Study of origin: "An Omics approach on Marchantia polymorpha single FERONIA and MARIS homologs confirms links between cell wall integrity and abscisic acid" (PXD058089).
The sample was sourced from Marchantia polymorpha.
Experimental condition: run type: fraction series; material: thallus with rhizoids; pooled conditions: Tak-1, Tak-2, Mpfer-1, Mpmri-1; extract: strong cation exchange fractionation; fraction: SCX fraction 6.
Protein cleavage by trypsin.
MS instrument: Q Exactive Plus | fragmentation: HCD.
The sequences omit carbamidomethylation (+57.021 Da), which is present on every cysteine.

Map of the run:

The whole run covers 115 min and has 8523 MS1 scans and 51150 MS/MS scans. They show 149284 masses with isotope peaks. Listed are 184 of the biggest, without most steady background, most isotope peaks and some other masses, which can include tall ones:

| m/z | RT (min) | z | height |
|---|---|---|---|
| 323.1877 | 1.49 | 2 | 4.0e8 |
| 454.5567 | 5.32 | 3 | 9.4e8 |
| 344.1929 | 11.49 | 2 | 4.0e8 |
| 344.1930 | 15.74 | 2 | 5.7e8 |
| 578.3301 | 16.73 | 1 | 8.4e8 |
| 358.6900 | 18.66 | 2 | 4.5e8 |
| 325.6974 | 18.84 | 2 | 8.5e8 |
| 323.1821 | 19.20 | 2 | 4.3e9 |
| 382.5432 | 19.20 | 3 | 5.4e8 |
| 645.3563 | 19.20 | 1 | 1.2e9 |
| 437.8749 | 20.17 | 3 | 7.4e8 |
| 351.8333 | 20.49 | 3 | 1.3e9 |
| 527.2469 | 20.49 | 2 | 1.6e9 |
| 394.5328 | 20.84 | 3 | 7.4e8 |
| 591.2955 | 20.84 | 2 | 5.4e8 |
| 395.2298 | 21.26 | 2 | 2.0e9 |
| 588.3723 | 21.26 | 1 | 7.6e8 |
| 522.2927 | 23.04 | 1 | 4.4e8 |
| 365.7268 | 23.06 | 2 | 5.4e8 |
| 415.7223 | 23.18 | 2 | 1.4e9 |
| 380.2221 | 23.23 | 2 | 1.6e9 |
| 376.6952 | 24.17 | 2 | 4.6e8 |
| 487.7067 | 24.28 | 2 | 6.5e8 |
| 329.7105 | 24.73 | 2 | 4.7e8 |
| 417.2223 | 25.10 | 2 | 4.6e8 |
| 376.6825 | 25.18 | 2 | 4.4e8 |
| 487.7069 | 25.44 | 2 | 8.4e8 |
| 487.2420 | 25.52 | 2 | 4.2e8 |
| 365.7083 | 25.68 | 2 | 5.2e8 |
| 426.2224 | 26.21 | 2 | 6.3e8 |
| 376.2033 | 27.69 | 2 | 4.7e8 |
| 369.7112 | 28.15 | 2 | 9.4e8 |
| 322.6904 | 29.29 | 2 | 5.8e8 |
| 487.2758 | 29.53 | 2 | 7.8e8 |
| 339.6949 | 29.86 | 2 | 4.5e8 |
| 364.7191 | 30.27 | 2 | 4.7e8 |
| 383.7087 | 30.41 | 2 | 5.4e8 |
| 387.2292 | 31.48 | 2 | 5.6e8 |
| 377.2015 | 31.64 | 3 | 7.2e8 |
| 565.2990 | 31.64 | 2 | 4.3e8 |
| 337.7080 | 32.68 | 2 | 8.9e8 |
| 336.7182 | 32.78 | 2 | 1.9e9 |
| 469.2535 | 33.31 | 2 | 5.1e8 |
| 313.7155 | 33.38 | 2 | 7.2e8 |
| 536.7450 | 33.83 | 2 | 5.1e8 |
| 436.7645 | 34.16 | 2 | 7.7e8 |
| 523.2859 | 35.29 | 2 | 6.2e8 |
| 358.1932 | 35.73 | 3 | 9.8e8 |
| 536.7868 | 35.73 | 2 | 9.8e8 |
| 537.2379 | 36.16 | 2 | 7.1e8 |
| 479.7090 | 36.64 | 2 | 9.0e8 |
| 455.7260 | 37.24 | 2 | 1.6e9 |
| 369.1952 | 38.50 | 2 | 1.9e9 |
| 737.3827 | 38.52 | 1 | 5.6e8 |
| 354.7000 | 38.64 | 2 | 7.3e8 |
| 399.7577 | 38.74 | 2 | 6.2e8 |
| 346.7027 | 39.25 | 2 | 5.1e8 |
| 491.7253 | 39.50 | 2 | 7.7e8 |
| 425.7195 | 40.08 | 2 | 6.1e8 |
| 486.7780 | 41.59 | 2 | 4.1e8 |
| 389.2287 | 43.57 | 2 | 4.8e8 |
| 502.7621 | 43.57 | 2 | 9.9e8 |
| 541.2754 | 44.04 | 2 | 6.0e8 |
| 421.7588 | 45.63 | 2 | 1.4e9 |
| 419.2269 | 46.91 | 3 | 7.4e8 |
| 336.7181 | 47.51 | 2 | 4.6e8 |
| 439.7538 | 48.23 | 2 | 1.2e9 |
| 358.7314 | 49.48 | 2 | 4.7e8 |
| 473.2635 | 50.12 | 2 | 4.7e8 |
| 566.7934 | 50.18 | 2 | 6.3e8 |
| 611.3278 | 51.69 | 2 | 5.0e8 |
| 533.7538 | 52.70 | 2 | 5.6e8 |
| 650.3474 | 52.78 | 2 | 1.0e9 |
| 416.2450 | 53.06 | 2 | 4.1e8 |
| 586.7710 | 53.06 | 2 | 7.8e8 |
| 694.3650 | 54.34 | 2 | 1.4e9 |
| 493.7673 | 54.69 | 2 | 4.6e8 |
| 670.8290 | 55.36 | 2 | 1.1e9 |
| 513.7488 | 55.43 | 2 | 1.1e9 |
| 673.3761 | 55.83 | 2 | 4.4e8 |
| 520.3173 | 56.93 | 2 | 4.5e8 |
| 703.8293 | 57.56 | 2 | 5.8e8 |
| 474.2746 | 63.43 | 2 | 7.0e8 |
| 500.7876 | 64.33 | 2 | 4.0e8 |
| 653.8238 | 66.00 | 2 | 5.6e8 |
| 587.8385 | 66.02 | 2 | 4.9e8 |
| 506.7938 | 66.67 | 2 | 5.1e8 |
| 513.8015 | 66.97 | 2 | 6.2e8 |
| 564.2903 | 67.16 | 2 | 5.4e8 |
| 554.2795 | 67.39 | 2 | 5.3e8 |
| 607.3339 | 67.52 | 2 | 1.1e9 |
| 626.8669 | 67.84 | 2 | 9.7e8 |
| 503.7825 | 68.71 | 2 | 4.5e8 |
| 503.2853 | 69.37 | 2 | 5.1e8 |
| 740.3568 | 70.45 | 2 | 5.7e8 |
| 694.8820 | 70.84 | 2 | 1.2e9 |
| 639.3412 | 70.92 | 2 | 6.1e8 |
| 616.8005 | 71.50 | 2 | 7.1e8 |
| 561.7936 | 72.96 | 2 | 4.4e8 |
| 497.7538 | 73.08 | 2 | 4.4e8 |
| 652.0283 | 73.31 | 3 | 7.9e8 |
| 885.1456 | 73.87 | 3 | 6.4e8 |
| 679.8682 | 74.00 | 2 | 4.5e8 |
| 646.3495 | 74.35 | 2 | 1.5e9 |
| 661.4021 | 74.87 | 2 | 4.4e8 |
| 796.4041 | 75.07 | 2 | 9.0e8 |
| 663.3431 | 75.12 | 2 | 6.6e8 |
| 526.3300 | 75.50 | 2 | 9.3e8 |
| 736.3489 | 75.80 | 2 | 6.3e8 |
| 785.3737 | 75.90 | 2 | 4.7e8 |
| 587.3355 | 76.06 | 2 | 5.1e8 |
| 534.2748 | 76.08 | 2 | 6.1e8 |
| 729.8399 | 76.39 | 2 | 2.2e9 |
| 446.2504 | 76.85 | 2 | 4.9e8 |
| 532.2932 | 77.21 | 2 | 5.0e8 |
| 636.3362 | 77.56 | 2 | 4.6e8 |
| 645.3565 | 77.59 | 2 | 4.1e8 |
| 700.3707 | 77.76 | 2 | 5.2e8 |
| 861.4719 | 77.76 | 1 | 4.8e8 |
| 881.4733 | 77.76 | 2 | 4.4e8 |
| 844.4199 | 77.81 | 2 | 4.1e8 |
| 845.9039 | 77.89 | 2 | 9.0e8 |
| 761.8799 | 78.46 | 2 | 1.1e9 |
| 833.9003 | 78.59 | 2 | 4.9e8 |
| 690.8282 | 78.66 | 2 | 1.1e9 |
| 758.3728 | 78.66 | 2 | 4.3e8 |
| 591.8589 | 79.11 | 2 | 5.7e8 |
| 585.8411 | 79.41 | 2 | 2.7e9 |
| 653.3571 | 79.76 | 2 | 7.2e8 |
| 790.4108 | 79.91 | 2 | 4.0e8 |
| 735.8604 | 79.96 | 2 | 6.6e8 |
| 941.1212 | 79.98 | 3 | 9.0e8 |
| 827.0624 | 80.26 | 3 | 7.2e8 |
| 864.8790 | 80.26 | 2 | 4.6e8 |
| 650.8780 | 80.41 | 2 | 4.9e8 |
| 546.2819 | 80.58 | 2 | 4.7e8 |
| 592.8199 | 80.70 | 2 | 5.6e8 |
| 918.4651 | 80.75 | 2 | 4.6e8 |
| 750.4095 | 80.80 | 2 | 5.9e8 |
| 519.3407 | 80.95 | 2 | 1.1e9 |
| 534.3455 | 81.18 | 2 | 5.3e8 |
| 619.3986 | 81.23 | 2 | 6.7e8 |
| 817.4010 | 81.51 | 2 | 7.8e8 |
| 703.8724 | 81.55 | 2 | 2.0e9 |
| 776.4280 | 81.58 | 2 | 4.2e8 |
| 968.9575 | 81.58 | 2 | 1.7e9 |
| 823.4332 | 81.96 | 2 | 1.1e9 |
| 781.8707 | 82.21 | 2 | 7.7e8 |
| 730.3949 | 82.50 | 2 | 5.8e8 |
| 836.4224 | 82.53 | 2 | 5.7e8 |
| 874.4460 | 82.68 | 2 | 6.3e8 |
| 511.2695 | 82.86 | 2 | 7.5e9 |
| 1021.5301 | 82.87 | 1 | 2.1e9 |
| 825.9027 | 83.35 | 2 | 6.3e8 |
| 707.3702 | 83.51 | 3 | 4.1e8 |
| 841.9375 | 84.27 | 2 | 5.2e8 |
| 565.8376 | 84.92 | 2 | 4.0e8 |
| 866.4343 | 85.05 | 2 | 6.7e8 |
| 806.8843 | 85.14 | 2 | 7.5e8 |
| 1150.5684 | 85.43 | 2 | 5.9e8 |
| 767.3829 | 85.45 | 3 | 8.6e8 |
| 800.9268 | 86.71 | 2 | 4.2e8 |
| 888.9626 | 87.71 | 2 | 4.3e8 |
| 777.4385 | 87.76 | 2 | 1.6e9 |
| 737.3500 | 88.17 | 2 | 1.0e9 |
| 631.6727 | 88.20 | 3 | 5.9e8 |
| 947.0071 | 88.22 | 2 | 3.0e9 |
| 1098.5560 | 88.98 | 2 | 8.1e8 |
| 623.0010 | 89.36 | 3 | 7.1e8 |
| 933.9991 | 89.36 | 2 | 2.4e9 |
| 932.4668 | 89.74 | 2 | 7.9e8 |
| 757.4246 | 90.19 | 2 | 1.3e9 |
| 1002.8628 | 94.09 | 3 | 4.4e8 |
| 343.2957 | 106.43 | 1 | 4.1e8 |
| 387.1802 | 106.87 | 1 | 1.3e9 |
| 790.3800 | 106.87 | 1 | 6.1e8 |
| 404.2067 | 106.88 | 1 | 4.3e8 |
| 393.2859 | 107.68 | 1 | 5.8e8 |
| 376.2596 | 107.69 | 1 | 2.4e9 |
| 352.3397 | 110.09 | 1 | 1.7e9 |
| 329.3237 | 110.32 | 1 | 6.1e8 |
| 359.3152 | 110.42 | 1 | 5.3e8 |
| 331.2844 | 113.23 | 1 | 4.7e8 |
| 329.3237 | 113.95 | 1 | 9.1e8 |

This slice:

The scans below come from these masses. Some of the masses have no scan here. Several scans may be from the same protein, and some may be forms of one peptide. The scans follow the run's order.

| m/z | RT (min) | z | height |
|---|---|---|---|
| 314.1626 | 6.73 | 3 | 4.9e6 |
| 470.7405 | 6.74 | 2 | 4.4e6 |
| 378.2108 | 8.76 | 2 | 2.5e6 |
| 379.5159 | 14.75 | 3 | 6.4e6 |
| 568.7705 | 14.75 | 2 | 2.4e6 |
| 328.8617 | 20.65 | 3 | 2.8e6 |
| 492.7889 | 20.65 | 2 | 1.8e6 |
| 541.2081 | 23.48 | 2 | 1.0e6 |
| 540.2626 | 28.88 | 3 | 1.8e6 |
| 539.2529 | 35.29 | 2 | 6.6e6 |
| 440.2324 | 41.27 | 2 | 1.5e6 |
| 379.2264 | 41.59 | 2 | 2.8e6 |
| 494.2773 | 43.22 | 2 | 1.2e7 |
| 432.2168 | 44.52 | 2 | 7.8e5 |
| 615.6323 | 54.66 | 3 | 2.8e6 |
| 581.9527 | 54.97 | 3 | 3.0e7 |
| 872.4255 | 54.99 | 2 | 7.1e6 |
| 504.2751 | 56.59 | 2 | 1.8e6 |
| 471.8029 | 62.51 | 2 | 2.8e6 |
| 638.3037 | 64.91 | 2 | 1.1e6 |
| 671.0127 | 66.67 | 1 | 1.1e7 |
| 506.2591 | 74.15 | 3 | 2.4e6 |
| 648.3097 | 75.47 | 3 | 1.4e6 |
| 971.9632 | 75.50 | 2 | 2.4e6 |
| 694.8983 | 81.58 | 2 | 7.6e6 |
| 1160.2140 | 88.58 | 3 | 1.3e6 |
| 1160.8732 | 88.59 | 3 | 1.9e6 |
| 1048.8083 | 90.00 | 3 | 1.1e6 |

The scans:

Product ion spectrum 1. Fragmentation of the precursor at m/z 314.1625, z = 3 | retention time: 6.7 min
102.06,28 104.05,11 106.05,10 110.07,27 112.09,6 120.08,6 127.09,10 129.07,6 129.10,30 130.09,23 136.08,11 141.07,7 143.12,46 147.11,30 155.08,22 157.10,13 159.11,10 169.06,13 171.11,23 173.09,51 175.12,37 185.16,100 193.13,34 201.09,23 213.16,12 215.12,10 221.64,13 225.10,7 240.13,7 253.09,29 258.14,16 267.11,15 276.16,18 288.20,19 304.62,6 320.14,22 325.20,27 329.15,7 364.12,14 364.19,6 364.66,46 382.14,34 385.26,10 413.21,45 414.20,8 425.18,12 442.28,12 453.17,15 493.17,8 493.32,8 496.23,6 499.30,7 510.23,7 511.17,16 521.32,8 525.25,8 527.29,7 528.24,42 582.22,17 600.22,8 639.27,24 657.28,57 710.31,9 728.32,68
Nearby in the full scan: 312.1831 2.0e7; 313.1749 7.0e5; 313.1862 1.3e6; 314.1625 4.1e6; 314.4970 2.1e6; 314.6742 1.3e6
Peak assignments: y1 147.11; y2 276.16; y3 413.21; y4 528.24; y5 657.28; y5^2 329.15; y6 728.32; y6^2 364.66; y7^2 414.20; b2 213.16; y1-18 129.10; y1-17 130.09; y2-18 258.14; y4-18 510.23; y5-18 639.27; y5-18^2 320.14; y6-18 710.31; a2 185.16; int VA-28 143.12; int VA 171.11; int AE-28 173.09; int AE 201.09; int DH-28 225.10; int DH 253.09; int HE 267.11; int EDH-18 364.12; int EDH 382.14; int AEDH 453.17; immonium E 102.06; immonium H 110.07
Interpretation: LVAEDHEK 99%

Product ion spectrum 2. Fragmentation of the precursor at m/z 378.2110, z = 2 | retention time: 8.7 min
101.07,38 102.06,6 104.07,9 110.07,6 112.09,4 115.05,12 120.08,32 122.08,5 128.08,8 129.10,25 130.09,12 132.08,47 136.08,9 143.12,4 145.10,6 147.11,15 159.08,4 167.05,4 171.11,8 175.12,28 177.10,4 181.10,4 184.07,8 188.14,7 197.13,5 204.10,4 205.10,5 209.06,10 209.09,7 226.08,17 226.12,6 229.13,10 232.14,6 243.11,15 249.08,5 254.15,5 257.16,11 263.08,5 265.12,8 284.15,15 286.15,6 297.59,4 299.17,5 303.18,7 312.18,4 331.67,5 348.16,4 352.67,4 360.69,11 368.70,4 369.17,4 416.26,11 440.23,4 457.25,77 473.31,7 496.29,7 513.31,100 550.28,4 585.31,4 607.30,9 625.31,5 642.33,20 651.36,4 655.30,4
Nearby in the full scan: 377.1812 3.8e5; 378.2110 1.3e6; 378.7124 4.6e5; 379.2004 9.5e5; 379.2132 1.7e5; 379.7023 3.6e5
Peak assignments: y1 175.12; y2 232.14; y4 457.25; y4^2 229.13; y5 585.31; y6 642.33; b2 171.11; b3 299.17; y4-17 440.23; y6-17 625.31; a2 143.12; immonium Q 101.07; immonium R-17 112.09
Interpretation: LGQPQGR 98%

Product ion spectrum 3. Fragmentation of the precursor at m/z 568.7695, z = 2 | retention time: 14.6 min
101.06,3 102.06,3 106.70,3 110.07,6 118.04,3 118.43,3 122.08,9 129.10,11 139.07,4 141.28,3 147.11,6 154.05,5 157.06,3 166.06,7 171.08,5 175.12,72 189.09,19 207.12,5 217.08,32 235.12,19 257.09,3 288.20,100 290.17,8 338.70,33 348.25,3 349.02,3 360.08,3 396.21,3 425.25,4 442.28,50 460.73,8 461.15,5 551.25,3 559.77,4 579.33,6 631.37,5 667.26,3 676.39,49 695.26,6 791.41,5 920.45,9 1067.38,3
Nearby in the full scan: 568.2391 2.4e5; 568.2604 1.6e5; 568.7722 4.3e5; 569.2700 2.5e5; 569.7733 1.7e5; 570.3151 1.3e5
Peak assignments: y1 175.12; y4 442.28; y5 579.33; y5^2 290.17; y6 676.39; y6^2 338.70; y7 791.41; y7^2 396.21; y8 920.45; y8^2 460.73; b2 217.08; b4 461.15; b6 695.26; y4-17 425.25; a2 189.09; a6 667.26; parent-18^2 559.77; int PH-28 207.12; int PH 235.12; immonium E 102.06; immonium H 110.07
Interpretation: SEEDPHPAVR 99%

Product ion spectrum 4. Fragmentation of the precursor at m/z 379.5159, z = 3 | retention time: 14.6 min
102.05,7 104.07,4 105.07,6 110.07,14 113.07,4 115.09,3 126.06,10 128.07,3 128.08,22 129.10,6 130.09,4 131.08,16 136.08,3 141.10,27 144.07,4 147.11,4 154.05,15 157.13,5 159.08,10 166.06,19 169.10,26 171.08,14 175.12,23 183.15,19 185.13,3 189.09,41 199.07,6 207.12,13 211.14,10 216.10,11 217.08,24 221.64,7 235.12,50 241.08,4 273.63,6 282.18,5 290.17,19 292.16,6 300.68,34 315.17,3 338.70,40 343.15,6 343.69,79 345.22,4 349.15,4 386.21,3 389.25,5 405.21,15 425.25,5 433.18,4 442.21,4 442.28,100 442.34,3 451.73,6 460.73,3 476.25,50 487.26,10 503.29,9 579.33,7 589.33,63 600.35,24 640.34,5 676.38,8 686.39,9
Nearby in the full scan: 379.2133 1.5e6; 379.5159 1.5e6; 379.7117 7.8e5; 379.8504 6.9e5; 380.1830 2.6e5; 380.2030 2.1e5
The same neutral mass as scan 3, at another charge and at about the same time. Recurring here: that scan's b2, y1, y4, y5, y5^2, y6, y6^2 and y8^2.
Peak assignments: y1 175.12; y3 345.22; y4 442.28; y4^2 221.64; y5 579.33; y5^2 290.17; y6 676.38; y6^2 338.70; y8^2 460.73; b2 217.08; y4-17 425.25; y8-18^2 451.73; b2-18 199.07; a2 189.09; immonium E 102.05; immonium H 110.07
Interpretation: SEEDPHPAVR 99%

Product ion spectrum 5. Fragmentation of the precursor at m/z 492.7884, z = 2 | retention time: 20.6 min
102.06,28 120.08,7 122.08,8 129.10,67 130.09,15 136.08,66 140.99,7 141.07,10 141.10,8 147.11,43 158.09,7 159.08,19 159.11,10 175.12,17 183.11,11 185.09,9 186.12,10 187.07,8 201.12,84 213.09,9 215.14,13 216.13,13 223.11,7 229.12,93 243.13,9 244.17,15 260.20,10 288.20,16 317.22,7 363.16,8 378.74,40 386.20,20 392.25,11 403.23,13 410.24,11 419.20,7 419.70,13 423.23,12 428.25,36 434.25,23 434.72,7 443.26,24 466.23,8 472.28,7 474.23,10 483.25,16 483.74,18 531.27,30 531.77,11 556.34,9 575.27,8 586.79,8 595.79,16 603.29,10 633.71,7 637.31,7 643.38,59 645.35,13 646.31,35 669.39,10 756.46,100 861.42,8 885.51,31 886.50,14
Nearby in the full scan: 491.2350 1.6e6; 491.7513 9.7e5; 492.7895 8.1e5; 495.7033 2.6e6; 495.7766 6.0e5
Peak assignments: y1 147.11; y2 244.17; y4 428.25; y5 556.34; y6 643.38; y7 756.46; y7^2 378.74; y8 885.51; y8^2 443.26; b2 229.12; y1-18 129.10; y1-17 130.09; y4-18 410.24; y8-18^2 434.25; a2 201.12; int PS 185.09; int EI-28 215.14; int SK 216.13; int EI 243.13; immonium E 102.06
Interpretation: VEISKPSPK 98%

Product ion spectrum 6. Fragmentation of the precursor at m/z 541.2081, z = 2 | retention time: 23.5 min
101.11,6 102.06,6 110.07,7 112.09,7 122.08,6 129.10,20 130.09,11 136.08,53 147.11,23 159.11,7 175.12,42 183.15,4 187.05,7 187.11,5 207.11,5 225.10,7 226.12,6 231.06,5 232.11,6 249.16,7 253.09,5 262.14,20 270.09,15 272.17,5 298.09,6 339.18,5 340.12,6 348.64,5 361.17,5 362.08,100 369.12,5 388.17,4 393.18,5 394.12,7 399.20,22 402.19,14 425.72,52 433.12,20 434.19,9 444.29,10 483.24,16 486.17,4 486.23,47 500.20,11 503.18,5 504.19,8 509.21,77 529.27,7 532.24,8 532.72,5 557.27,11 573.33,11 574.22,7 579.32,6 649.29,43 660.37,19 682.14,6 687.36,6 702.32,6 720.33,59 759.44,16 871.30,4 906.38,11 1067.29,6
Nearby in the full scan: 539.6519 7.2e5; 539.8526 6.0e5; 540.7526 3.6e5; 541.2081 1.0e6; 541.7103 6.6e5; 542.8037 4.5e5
Peak assignments: no ion series assigned
Interpretation: none found

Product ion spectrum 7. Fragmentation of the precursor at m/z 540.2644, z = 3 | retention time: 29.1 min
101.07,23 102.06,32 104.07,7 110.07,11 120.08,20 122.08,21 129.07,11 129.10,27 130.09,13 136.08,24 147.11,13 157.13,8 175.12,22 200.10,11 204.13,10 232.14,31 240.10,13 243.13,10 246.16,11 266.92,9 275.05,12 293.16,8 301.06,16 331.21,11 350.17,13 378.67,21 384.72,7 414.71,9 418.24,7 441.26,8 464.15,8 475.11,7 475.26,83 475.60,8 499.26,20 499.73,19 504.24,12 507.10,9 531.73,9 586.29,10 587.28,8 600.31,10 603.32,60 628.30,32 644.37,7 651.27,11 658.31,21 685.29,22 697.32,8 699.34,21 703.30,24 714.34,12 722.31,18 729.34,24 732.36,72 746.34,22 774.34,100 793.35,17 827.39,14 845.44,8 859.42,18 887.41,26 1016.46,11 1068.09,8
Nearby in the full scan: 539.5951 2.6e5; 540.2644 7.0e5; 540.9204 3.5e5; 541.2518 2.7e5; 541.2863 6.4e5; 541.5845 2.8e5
Peak assignments: y1 175.12; y2 232.14; y3 331.21; y4 418.24; y5 475.26; y6 603.32; y7 732.36; y8 845.44; b7 703.30; b8 774.34; b9 887.41; b10 1016.46; y6-17 586.29; y6-18^2 293.16; y8-17^2 414.71; b7-18 685.29; b8-18^2 378.67; b10-18^2 499.73; a8 746.34; int IE 243.13; immonium Q 101.07; immonium E 102.06
Interpretation: DRESGGTAIEQGSVGR 99%

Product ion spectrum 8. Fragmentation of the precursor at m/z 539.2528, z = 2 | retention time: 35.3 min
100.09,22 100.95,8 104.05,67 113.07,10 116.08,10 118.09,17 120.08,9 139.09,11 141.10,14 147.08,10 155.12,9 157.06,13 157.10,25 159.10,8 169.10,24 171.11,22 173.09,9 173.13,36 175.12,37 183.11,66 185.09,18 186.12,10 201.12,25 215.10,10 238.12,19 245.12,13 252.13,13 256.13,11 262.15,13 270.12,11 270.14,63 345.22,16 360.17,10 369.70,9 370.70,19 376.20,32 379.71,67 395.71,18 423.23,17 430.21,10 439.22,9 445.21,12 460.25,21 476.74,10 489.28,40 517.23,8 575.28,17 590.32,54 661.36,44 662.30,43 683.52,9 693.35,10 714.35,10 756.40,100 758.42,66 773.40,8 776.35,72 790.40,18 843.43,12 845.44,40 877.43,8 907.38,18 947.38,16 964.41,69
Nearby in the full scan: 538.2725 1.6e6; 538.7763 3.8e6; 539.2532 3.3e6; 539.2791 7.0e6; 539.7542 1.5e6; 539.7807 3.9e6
Peak assignments: y1 175.12; y3 345.22; y4 460.25; y5 575.28; y6 662.30; y7 776.35; y8 907.38; y9 964.41; b2 171.11; y9-17 947.38; immonium M 104.05
Interpretation: LGMNSDDAVR 99%

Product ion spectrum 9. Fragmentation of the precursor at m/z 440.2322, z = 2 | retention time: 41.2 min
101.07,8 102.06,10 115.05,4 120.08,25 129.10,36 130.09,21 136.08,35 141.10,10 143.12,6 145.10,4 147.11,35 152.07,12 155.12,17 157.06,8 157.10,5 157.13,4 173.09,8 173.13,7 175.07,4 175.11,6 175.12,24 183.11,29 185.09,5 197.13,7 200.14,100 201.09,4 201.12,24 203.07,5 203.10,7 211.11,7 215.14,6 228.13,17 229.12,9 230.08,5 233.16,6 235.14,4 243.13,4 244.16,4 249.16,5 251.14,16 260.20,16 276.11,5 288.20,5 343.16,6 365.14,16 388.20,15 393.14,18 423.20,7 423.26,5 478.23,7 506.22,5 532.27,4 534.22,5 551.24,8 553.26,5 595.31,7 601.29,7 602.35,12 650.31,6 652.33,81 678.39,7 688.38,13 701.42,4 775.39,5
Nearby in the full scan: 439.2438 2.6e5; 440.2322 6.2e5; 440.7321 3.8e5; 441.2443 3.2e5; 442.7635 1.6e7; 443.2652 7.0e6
Peak assignments: y1 147.11; y2 260.20; y3 423.26; y5 595.31; y6 652.33; b2 228.13; y1-18 129.10; y1-17 130.09; b2-17 211.11; a2 200.14; int GGD 230.08; int IGGD 343.16; int GGDY 393.14; immonium Y 136.08
Interpretation: NIGGDYIK 99%

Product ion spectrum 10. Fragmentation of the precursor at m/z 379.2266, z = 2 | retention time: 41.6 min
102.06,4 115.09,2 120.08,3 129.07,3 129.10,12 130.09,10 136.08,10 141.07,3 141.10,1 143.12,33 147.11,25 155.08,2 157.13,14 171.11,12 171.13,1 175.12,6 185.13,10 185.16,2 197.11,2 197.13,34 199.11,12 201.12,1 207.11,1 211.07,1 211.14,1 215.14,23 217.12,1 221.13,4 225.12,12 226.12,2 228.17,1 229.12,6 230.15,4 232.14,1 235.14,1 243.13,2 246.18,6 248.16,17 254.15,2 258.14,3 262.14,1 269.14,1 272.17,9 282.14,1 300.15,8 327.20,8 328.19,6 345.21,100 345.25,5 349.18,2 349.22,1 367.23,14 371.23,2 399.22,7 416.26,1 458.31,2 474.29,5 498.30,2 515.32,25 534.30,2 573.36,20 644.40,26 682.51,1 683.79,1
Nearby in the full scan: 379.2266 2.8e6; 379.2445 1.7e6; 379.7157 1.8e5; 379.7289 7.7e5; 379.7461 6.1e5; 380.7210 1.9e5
Peak assignments: y1 147.11; y2 248.16; y3 345.21; y5 515.32; b2 243.13; b3 300.15; y1-18 129.10; y1-17 130.09; y2-18 230.15; y3-18 327.20; y3-17 328.19; y5-17 498.30; b2-18 225.12; b3-18 282.14; a1 102.06; a2 215.14; int LG-28 143.12; int LG 171.11; int PT 199.11; int IP 211.14
Interpretation: ELGIPTK 99%

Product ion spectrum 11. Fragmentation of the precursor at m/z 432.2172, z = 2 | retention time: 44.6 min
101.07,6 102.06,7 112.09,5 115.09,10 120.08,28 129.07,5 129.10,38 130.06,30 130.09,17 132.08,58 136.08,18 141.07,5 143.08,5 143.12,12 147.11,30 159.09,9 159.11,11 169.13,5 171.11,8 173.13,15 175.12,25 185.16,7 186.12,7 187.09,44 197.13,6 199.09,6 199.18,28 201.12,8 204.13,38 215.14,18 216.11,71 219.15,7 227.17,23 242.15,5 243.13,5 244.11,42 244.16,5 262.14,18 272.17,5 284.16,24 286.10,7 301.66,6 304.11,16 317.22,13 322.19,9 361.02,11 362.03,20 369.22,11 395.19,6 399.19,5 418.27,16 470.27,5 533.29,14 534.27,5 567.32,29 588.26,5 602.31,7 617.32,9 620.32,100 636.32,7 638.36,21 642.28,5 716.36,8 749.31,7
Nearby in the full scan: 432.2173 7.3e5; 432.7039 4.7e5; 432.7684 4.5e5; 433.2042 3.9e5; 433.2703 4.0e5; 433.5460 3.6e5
Peak assignments: y1 147.11; y2 204.13; y3 317.22; y4 418.27; y5 533.29; y6 620.32; b2 244.11; y1-18 129.10; y1-17 130.09; y2-18 186.12; y4-17^2 201.12; y6-18 602.31; y6-18^2 301.66; y7-17^2 395.19; a2 216.11; int SDT-18 286.10; int SDT 304.11; immonium W 159.09
Interpretation: GWSDTLGK 99%
Looks chimeric with: LLAPTPPR (2+, m/z 432.77): y1 175.12; b2 227.17; y2 272.17; y3 369.22; y4 470.27; y5 567.32; y6 638.36

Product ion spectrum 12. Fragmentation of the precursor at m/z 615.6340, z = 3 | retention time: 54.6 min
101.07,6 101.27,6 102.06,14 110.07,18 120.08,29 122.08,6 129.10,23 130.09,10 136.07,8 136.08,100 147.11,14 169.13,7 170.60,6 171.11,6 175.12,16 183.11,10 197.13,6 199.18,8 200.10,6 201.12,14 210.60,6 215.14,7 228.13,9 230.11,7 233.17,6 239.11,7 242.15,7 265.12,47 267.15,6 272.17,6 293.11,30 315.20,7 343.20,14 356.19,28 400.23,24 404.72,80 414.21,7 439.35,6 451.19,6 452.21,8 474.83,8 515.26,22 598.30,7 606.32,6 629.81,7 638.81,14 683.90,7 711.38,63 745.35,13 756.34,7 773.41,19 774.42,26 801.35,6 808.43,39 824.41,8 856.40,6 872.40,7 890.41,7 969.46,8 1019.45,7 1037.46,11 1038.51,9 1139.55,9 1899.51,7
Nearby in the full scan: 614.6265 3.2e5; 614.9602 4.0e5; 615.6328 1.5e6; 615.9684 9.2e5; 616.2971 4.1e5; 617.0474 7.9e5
Peak assignments: y1 175.12; y2 272.17; y3 400.23; y4 515.26; y6 711.38; y6^2 356.19; y7 808.43; y7^2 404.72; y9 1038.51; y10 1139.55; y11^2 638.81; b2 293.11; b8 1037.46; y11-18^2 629.81; b7-18 890.41; b8-18 1019.45; a2 265.12; int PV-28 169.13; int PV 197.13; int HT 239.11; int YIH 414.21; immonium Q 101.07; immonium E 102.06; immonium H 110.07; immonium Y 136.08
Interpretation: YEYIHTTEPPVDQPR 99%

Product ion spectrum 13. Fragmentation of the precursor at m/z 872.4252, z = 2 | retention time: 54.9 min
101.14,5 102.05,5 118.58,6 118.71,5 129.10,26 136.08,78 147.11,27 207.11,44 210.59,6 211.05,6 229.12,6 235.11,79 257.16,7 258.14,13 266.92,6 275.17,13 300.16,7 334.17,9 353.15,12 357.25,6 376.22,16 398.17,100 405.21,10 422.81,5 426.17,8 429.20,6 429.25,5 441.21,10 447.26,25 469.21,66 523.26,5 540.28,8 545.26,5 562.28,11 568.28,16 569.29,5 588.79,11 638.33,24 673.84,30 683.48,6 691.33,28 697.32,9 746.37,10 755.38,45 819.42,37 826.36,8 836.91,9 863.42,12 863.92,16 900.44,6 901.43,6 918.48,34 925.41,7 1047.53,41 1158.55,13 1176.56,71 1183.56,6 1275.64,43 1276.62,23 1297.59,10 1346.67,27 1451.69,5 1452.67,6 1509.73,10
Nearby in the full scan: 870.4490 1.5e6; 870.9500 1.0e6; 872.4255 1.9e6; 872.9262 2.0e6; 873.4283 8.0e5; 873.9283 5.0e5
Peak assignments: y1 147.11; y2 275.17; y3 376.22; y4 447.26; y5 562.28; y6 691.33; y7 819.42; y8 918.48; y9 1047.53; y10 1176.56; y10^2 588.79; y11 1275.64; y11^2 638.33; y12 1346.67; y12^2 673.84; y13 1509.73; y13^2 755.38; y14^2 836.91; b2 235.11; b3 398.17; b4 469.21; b5 568.28; b6 697.32; b7 826.36; b11 1297.59; y1-18 129.10; y2-18 257.16; y2-17 258.14; y4-18 429.25; y5-17 545.26; y10-18 1158.55; y13-18^2 746.37; b13-17 1452.67; a2 207.11; a4 441.21; a5 540.28; parent-18^2 863.42; parent-17^2 863.92; int VE 229.12; int AVE 300.16; int YAV 334.17; int AVEE 429.20; immonium E 102.05; immonium Y 136.08
Interpretation: AYYAVEEVKEDATQK 99%

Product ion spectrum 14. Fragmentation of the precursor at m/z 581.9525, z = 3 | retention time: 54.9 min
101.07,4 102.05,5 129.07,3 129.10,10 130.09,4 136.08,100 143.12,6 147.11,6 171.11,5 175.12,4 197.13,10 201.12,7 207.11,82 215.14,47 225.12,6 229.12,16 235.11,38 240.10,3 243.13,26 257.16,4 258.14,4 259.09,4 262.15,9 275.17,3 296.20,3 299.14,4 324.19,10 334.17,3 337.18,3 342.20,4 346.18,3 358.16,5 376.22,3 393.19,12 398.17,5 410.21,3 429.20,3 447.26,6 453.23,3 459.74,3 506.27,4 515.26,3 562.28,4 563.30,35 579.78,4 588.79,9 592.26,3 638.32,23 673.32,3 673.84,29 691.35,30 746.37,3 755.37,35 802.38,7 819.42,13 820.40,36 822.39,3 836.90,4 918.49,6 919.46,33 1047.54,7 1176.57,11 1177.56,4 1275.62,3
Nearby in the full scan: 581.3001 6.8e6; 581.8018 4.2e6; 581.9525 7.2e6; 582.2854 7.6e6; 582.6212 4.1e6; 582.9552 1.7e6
Same neutral mass as scan 13, at another charge and at about the same time. Recurring here: scan 13's y9, y10, y10^2, y11, y11^2, y12^2, y13^2 and y14^2.
Peak assignments: y1 147.11; y2 275.17; y3 376.22; y4 447.26; y5 562.28; y7 819.42; y7^2 410.21; y8 918.49; y8^2 459.74; y9 1047.54; y10 1176.57; y10^2 588.79; y11 1275.62; y11^2 638.32; y12^2 673.84; y13^2 755.37; y14^2 836.90; b2 235.11; b3 398.17; y1-18 129.10; y1-17 130.09; y2-18 257.16; y2-17 258.14; y6-18 673.32; y7-17 802.38; y9-18^2 515.26; y10-18^2 579.78; y13-18^2 746.37; a2 207.11; int AV-28 143.12; int AV 171.11; int VE-28 201.12; int VE 229.12; int EE 259.09; int YAV 334.17; int VEE 358.16; int AVEE 429.20; immonium Q 101.07; immonium E 102.05; immonium Y 136.08
Interpretation: AYYAVEEVKEDATQK 99%
Looks chimeric with: EIVEQGLMSR (2+, m/z 581.30): y1 175.12; b2 243.13; y2 262.15; b3 342.20; y3 393.19; y4 506.27; y5 563.30; y6 691.35; y7 820.40; y8 919.46

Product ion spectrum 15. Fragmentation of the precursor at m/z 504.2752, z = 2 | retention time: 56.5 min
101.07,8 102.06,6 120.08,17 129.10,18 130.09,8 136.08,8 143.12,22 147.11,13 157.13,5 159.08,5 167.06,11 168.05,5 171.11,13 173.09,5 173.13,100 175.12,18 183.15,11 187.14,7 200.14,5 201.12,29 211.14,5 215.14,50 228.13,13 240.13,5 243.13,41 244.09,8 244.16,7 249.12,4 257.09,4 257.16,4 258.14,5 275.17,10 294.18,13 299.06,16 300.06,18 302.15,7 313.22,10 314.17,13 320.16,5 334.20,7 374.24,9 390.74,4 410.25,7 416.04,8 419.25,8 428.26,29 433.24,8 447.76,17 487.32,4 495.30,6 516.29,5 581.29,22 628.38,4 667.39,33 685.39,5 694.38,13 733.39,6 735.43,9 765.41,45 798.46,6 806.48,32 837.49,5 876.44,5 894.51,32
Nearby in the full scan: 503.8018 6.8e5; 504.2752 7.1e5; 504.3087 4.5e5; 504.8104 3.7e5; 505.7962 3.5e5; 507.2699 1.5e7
Peak assignments: y1 147.11; y2 294.18; y5 581.29; y6 694.38; y7 765.41; b2 243.13; b3 314.17; y1-18 129.10; y1-17 130.09; y8-18 876.44; a2 215.14; immonium E 102.06; immonium F 120.08
Interpretation: IEAIGTEFK 85%
Looks chimeric with: TVATFIVQK (2+, m/z 503.80): b2 201.12; y2 275.17; y3 374.24; y4 487.32; y6 735.43; y7 806.48

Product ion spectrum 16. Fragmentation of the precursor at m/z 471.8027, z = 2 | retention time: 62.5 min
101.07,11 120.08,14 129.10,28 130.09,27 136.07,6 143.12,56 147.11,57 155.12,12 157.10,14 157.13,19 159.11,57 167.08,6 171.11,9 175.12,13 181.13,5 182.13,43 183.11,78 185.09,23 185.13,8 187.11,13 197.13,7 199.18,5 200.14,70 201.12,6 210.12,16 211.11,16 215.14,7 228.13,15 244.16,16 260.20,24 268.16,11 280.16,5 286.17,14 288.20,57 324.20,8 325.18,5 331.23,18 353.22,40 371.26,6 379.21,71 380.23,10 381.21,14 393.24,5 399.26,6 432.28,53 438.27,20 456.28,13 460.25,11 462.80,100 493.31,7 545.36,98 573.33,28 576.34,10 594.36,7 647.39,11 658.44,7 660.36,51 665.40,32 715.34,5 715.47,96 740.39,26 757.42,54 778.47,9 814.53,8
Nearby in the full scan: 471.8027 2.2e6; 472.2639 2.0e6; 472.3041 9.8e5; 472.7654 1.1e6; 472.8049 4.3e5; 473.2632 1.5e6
Peak assignments: y1 147.11; y2 260.20; y3 331.23; y4 432.28; y5 545.36; y6 658.44; y7 715.47; y8 814.53; b2 228.13; y1-18 129.10; y1-17 130.09; y8-17^2 399.26; b2-18 210.12; b2-17 211.11; b4-18 380.23; b4-17 381.21; b5-18 493.31; b6-18 594.36; b7-18 665.40; b8-18 778.47; a1 101.07; a2 200.14; parent-18^2 462.80; int GI-28 143.12; int VG 157.10; int AI-28 157.13; int GI 171.11; int AI 185.13; int IT-18 197.13; int IT 215.14; int ITA-18 268.16; int ITA 286.17
Interpretation: QVGIITAIK 99%
Looks chimeric with: SVPSLGDLR (2+, m/z 472.26): y1 175.12; b2 187.11; y2 288.20; y4 460.25; y5 573.33; y6 660.36; y7 757.42

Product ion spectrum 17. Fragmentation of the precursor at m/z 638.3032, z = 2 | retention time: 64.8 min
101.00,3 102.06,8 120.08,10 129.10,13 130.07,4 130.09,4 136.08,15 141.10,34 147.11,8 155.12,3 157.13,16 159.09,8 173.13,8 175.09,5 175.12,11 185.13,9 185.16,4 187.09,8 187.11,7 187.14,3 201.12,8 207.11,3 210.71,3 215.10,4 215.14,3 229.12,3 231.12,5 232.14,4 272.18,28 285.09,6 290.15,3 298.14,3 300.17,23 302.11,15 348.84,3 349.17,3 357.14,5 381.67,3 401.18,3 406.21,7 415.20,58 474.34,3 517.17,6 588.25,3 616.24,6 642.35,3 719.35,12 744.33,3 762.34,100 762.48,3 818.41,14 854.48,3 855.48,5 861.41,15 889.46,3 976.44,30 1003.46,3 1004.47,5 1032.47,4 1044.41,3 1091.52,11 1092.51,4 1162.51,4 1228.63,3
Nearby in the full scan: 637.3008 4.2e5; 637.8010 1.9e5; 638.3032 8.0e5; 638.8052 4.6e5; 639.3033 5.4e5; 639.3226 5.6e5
Peak assignments: y1 147.11; y3 406.21; y7 762.34; y7^2 381.67; y8 861.41; y9 976.44; y10 1162.51; b2 300.17; b3 415.20; y1-18 129.10; y1-17 130.09; y7-18 744.33; a2 272.18; int DV-28 187.11; int DV 215.10; int WD 302.11; int PSGD 357.14; int WDV 401.18; int PSGDC 517.17; int PSGDCV 616.24; immonium W 159.09
Interpretation: IWDVPSGDCVK 99%

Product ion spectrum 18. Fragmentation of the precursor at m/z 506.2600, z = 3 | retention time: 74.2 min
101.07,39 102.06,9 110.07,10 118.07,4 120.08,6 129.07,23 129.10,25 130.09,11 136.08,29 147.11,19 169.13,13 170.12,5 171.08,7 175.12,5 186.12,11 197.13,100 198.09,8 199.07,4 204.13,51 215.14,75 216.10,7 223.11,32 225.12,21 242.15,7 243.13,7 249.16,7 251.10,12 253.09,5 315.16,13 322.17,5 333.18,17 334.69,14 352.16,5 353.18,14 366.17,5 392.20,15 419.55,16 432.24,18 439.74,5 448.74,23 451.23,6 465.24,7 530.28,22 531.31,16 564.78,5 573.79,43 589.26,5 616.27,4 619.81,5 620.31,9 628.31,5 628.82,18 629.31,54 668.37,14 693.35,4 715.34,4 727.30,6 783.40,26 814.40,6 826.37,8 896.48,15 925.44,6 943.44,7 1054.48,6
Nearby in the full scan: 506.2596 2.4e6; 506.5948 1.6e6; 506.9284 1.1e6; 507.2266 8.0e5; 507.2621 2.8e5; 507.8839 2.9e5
Peak assignments: y1 147.11; y2 204.13; y3 333.18; y4 432.24; y5 531.31; y6 668.37; y6^2 334.69; y7 783.40; y7^2 392.20; y8 896.48; y8^2 448.74; y9^2 530.28; y10^2 573.79; b2 243.13; y1-18 129.10; y1-17 130.09; y2-18 186.12; y3-18 315.16; y8-18^2 439.74; y10-18^2 564.78; y11-18^2 628.82; y11-17^2 629.31; b2-18 225.12; b3-18 353.18; a1 102.06; a2 215.14; int QS-18 198.09; int QS 216.10; int SY-28 223.11; int IQ 242.15; int SY 251.10; int DH 253.09; int DHV 352.16; int LDH 366.17; int DHVV 451.23; int LDHV 465.24; immonium Q 101.07; immonium H 110.07; immonium Y 136.08
Interpretation: EIQSYLDHVVEGK 99%

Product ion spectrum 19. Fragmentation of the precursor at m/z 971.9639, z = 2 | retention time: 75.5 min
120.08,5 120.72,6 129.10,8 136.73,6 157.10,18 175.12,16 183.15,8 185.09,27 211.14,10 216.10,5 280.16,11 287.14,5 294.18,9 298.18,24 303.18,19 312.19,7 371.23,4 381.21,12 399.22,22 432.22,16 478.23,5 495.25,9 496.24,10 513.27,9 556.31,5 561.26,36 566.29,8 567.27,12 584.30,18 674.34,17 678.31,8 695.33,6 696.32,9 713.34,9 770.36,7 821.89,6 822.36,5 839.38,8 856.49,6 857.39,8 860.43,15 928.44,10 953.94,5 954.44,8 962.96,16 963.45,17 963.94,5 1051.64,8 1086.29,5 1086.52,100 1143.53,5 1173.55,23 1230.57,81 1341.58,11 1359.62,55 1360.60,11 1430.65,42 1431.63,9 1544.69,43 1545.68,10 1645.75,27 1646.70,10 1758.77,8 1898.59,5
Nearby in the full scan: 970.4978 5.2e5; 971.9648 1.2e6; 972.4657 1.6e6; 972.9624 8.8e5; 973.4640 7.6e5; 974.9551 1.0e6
Peak assignments: y1 175.12; y2 303.18; y3 432.22; y4 561.26; y5 674.34; y6 860.43; y8 1086.52; y9 1173.55; y10 1230.57; y11 1359.62; y12 1430.65; y13 1544.69; y14 1645.75; y16^2 928.44; b2 185.09; b3 298.18; b4 399.22; b5 513.27; b6 584.30; b7 713.34; b8 770.36; b9 857.39; b10 954.44; b3-18 280.16; b4-18 381.21; b5-18 495.25; b5-17 496.24; b6-18 566.29; b6-17 567.27; b7-18 695.33; b7-17 696.32; b9-18 839.38; a2 157.10; a4 371.23; a6 556.31; parent-18^2 962.96; parent-17^2 963.45; int PL-28 183.15; int PL 211.14; int TN 216.10; int TNA 287.14; int PLT-18 294.18; int PLT 312.19
Interpretation: SPLTNAEGSPEWIEEQR 99%

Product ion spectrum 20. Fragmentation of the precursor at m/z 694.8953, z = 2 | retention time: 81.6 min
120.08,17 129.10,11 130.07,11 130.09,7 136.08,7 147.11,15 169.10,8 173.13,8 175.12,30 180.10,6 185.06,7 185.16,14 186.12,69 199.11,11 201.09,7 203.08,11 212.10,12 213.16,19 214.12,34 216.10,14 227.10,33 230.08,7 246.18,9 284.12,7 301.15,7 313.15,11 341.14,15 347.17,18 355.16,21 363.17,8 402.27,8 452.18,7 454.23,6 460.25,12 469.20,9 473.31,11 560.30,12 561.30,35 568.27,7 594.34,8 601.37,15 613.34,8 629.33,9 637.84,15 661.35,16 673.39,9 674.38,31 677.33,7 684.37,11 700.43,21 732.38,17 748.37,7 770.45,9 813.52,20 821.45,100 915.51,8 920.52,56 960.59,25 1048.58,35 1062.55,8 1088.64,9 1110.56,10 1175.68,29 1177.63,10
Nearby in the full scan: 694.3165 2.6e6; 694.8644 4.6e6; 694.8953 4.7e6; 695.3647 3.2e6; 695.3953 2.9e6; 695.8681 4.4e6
Peak assignments: y1 147.11; y2 246.18; y4 402.27; y5 473.31; y6 601.37; y7 700.43; y8 813.52; y9 960.59; y10 1088.64; y11 1175.68; b2 214.12; b3 301.15; y1-18 129.10; y1-17 130.09; b3-17 284.12; a2 186.12; int SQF 363.17; immonium F 120.08
Interpretation: NVSQFLVQAGVVK 99%
Looks chimeric with: GGPEQVFLTIGDR (2+, m/z 694.86): y1 175.12; b3 212.10; b4 341.14; y3 347.17; y4 460.25; b5 469.20; y5 561.30; b6 568.27; y6 674.38; y7 821.45; y8 920.52; y9 1048.58

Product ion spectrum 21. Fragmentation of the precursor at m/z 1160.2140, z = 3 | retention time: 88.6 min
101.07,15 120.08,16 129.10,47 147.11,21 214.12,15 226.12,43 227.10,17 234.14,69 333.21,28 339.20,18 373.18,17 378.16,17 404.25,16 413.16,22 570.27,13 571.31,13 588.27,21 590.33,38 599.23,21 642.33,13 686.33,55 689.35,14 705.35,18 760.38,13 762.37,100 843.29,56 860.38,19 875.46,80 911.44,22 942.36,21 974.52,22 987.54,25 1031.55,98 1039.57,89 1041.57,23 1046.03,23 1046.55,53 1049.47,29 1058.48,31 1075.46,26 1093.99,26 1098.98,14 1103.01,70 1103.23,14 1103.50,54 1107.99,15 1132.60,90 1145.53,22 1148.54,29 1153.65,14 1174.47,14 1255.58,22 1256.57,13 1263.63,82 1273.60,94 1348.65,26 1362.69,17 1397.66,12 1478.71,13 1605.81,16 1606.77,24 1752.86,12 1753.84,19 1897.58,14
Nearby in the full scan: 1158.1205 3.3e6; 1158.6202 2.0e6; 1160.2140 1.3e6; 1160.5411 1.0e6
Peak assignments: y1 147.11; y2 234.14; y3 333.21; y4 404.25; y5 590.33; y6 705.35; y7 762.37; y8 875.46; y9 974.52; y10 1031.55; y11 1132.60; y12 1263.63; y13 1362.69; y15 1606.77; y21^2 1103.01; b5 571.31; b6 686.33; b8 911.44; b10 1145.53; b11 1273.60; b20^2 1107.99; y1-18 129.10; y7-17^2 373.18; y21-18^2 1093.99; b11-18 1255.58; b11-17 1256.57; b20-18^2 1098.98; int PQ 226.12; int PE 227.10; int PEGE 413.16; int PQFSQ 588.27; int PEGEAD 599.23; immonium Q 101.07; immonium F 120.08
Interpretation: VVKEDDPQFSQPEGEADEDVMTGVLGDWAVSK as its M+1 isotope 90%

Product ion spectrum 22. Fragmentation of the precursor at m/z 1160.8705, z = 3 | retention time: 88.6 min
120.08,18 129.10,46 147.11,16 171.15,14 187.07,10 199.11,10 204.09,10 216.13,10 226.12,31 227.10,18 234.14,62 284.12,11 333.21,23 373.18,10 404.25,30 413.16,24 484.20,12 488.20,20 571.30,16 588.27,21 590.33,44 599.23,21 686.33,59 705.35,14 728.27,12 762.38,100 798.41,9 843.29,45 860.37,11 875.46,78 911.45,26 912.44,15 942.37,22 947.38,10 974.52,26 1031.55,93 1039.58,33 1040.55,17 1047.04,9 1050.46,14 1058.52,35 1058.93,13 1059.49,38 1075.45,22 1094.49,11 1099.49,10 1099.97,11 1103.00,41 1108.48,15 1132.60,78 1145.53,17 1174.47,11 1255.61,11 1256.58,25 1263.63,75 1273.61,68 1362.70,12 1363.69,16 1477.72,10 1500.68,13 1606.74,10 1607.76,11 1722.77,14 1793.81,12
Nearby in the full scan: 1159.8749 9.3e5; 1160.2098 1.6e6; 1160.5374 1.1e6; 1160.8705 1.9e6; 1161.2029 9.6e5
Peak assignments: y1 147.11; y2 234.14; y3 333.21; y4 404.25; y5 590.33; y6 705.35; y7 762.38; y8 875.46; y9 974.52; y10 1031.55; y11 1132.60; y12 1263.63; y13 1362.70; y14 1477.72; y21^2 1103.00; b5 571.30; b6 686.33; b8 911.45; b9 1058.52; b10 1145.53; b13 1500.68; b19^2 1058.93; b20^2 1108.48; y1-18 129.10; y2-18 216.13; y7-17^2 373.18; y21-17^2 1094.49; b11-18 1256.58; b20-18^2 1099.49; b20-17^2 1099.97; a2 171.15; int EG 187.07; int Q[Deamidated]P-28 199.11; int PQ 226.12; int Q[Deamidated]P 227.10; int PEG 284.12; int Q[Deamidated]PEG 413.16; int PEGEA 484.20; int KEDD 488.20; int PEGEAD 599.23; immonium F 120.08; y13+i 1363.69
Interpretation: VVKEDDPQFSQ[Deamidated]PEGEADEDVMTGVLGDWAVSK as its M+2 isotope 55%; else VVKEDDPQFSQPEGEADEDVMTGVLGDWAVSK as its M+3 isotope 30%

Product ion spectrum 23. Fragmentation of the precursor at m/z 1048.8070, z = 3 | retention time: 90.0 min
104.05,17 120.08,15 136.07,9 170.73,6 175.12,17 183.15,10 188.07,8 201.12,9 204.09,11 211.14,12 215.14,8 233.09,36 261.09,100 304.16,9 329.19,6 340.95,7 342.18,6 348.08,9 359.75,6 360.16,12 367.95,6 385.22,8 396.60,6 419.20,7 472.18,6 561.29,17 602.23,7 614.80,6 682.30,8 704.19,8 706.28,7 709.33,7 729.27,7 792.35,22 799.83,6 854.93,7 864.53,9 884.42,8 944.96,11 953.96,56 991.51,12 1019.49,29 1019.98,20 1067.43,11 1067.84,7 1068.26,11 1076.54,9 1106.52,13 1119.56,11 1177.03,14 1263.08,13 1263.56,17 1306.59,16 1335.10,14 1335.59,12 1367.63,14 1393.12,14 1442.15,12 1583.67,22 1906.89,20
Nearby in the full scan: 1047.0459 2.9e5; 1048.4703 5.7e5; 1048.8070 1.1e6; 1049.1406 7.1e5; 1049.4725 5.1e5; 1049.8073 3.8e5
Peak assignments: y1 175.12; y2 304.16; y4 561.29; y8 991.51; y9 1106.52; y11 1367.63; y13 1583.67; y13^2 792.35; y16 1906.89; y16^2 953.96; y17^2 1019.49; y19^2 1119.56; y20^2 1177.03; y22^2 1263.08; y23^2 1306.59; y24^2 1335.10; y26^2 1442.15; b2 261.09; b3 360.16; y16-18^2 944.96; a2 233.09; int PL-28 183.15; int SI 201.12; int PL 211.14; int LT 215.14; int IMP 342.18; immonium M 104.05; immonium F 120.08
Interpretation: MEVDGSGDDSIMPLLTDNFDTSEIKEER as its M+1 isotope 99%

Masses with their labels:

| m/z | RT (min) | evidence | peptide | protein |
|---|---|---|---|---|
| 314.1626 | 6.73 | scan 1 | LVAEDHEK | Uncharacterized protein (A0A176VY93) |
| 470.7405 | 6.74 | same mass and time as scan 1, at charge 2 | LVAEDHEK | Uncharacterized protein (A0A176VY93) |
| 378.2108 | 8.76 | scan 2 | LGQPQGR | CID domain-containing protein (A0A2R6W844) |
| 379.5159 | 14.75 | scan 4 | SEEDPHPAVR | Uncharacterized protein (A0A176VY93) |
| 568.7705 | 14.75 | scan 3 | SEEDPHPAVR | Uncharacterized protein (A0A176VY93) |
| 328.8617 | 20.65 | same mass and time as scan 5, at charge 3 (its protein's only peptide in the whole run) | VEISKPSPK | Uncharacterized protein (A0A176VUG9) (rests on one peptide) |
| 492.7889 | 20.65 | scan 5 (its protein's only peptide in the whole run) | VEISKPSPK | Uncharacterized protein (A0A176VUG9) (rests on one peptide) |
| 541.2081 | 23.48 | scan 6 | unknown | - |
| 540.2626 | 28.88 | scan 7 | DRESGGTAIEQGSVGR | CID domain-containing protein (A0A2R6W844) |
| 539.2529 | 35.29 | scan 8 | LGMNSDDAVR | Uncharacterized protein (A0A176VY93) |
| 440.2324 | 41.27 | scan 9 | NIGGDYIK | CID domain-containing protein (A0A2R6W844) |
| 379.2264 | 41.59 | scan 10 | ELGIPTK | MPN domain-containing protein (A0A176VQB3) |
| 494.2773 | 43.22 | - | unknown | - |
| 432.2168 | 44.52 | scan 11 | GWSDTLGK | CID domain-containing protein (A0A2R6W844) |
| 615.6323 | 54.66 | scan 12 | YEYIHTTEPPVDQPR | Uncharacterized protein (A0A2R6XMZ4) |
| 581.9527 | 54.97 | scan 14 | AYYAVEEVKEDATQK | MPN domain-containing protein (A0A176VQB3) |
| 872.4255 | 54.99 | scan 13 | AYYAVEEVKEDATQK | MPN domain-containing protein (A0A176VQB3) |
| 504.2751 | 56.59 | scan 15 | IEAIGTEFK | CID domain-containing protein (A0A2R6W844) |
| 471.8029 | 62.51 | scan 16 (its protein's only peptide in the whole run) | QVGIITAIK | Prostamide/prostaglandin F synthase (A0A176WK54) (rests on one peptide) |
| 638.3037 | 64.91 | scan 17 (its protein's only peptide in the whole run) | IWDVPSGDCVK | WDR5-like beta-propeller domain-containing protein (A0A176WCZ5) (rests on one peptide) |
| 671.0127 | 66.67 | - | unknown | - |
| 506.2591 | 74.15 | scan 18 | EIQSYLDHVVEGK | MPN domain-containing protein (A0A176VQB3) |
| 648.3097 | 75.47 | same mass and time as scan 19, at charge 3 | SPLTNAEGSPEWIEEQR | Uncharacterized protein (A0A176VY93) |
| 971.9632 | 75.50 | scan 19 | SPLTNAEGSPEWIEEQR | Uncharacterized protein (A0A176VY93) |
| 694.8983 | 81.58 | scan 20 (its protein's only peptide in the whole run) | NVSQFLVQAGVVK | SUI1 domain-containing protein (A0A176WAM0) (rests on one peptide) |
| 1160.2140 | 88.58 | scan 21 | VVKEDDPQFSQPEGEADEDVMTGVLGDWAVSK as its M+1 isotope | Uncharacterized protein (A0A176VY93) |
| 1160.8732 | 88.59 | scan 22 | VVKEDDPQFSQ[Deamidated]PEGEADEDVMTGVLGDWAVSK as its M+2 isotope (uncertain) | Uncharacterized protein (A0A176VY93) |
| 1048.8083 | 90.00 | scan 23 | MEVDGSGDDSIMPLLTDNFDTSEIKEER as its M+1 isotope | CID domain-containing protein (A0A2R6W844) |

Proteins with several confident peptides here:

- Scans 1, 3, 4, 8, 19, 21 and 22: 5 peptides of Uncharacterized protein (AXG93_1420s1150, A0A176VY93). These scans cover residues 142-158, 200-209, 223-232, 262-293 and 339-346 of its 358 residues.
- Scans 2, 7, 9, 11, 15 and 23: 6 peptides of CID domain-containing protein (MARPO_0131s0010, A0A2R6W844). These scans cover residues 219-226, 352-359, 510-516, 600-615, 1176-1184 and 1373-1400 of its 1412 residues.
- Scans 10, 13, 14 and 18: 3 peptides of MPN domain-containing protein (AXG93_2930s1010, A0A176VQB3). These scans cover residues 137-158 and 215-227 of its 313 residues.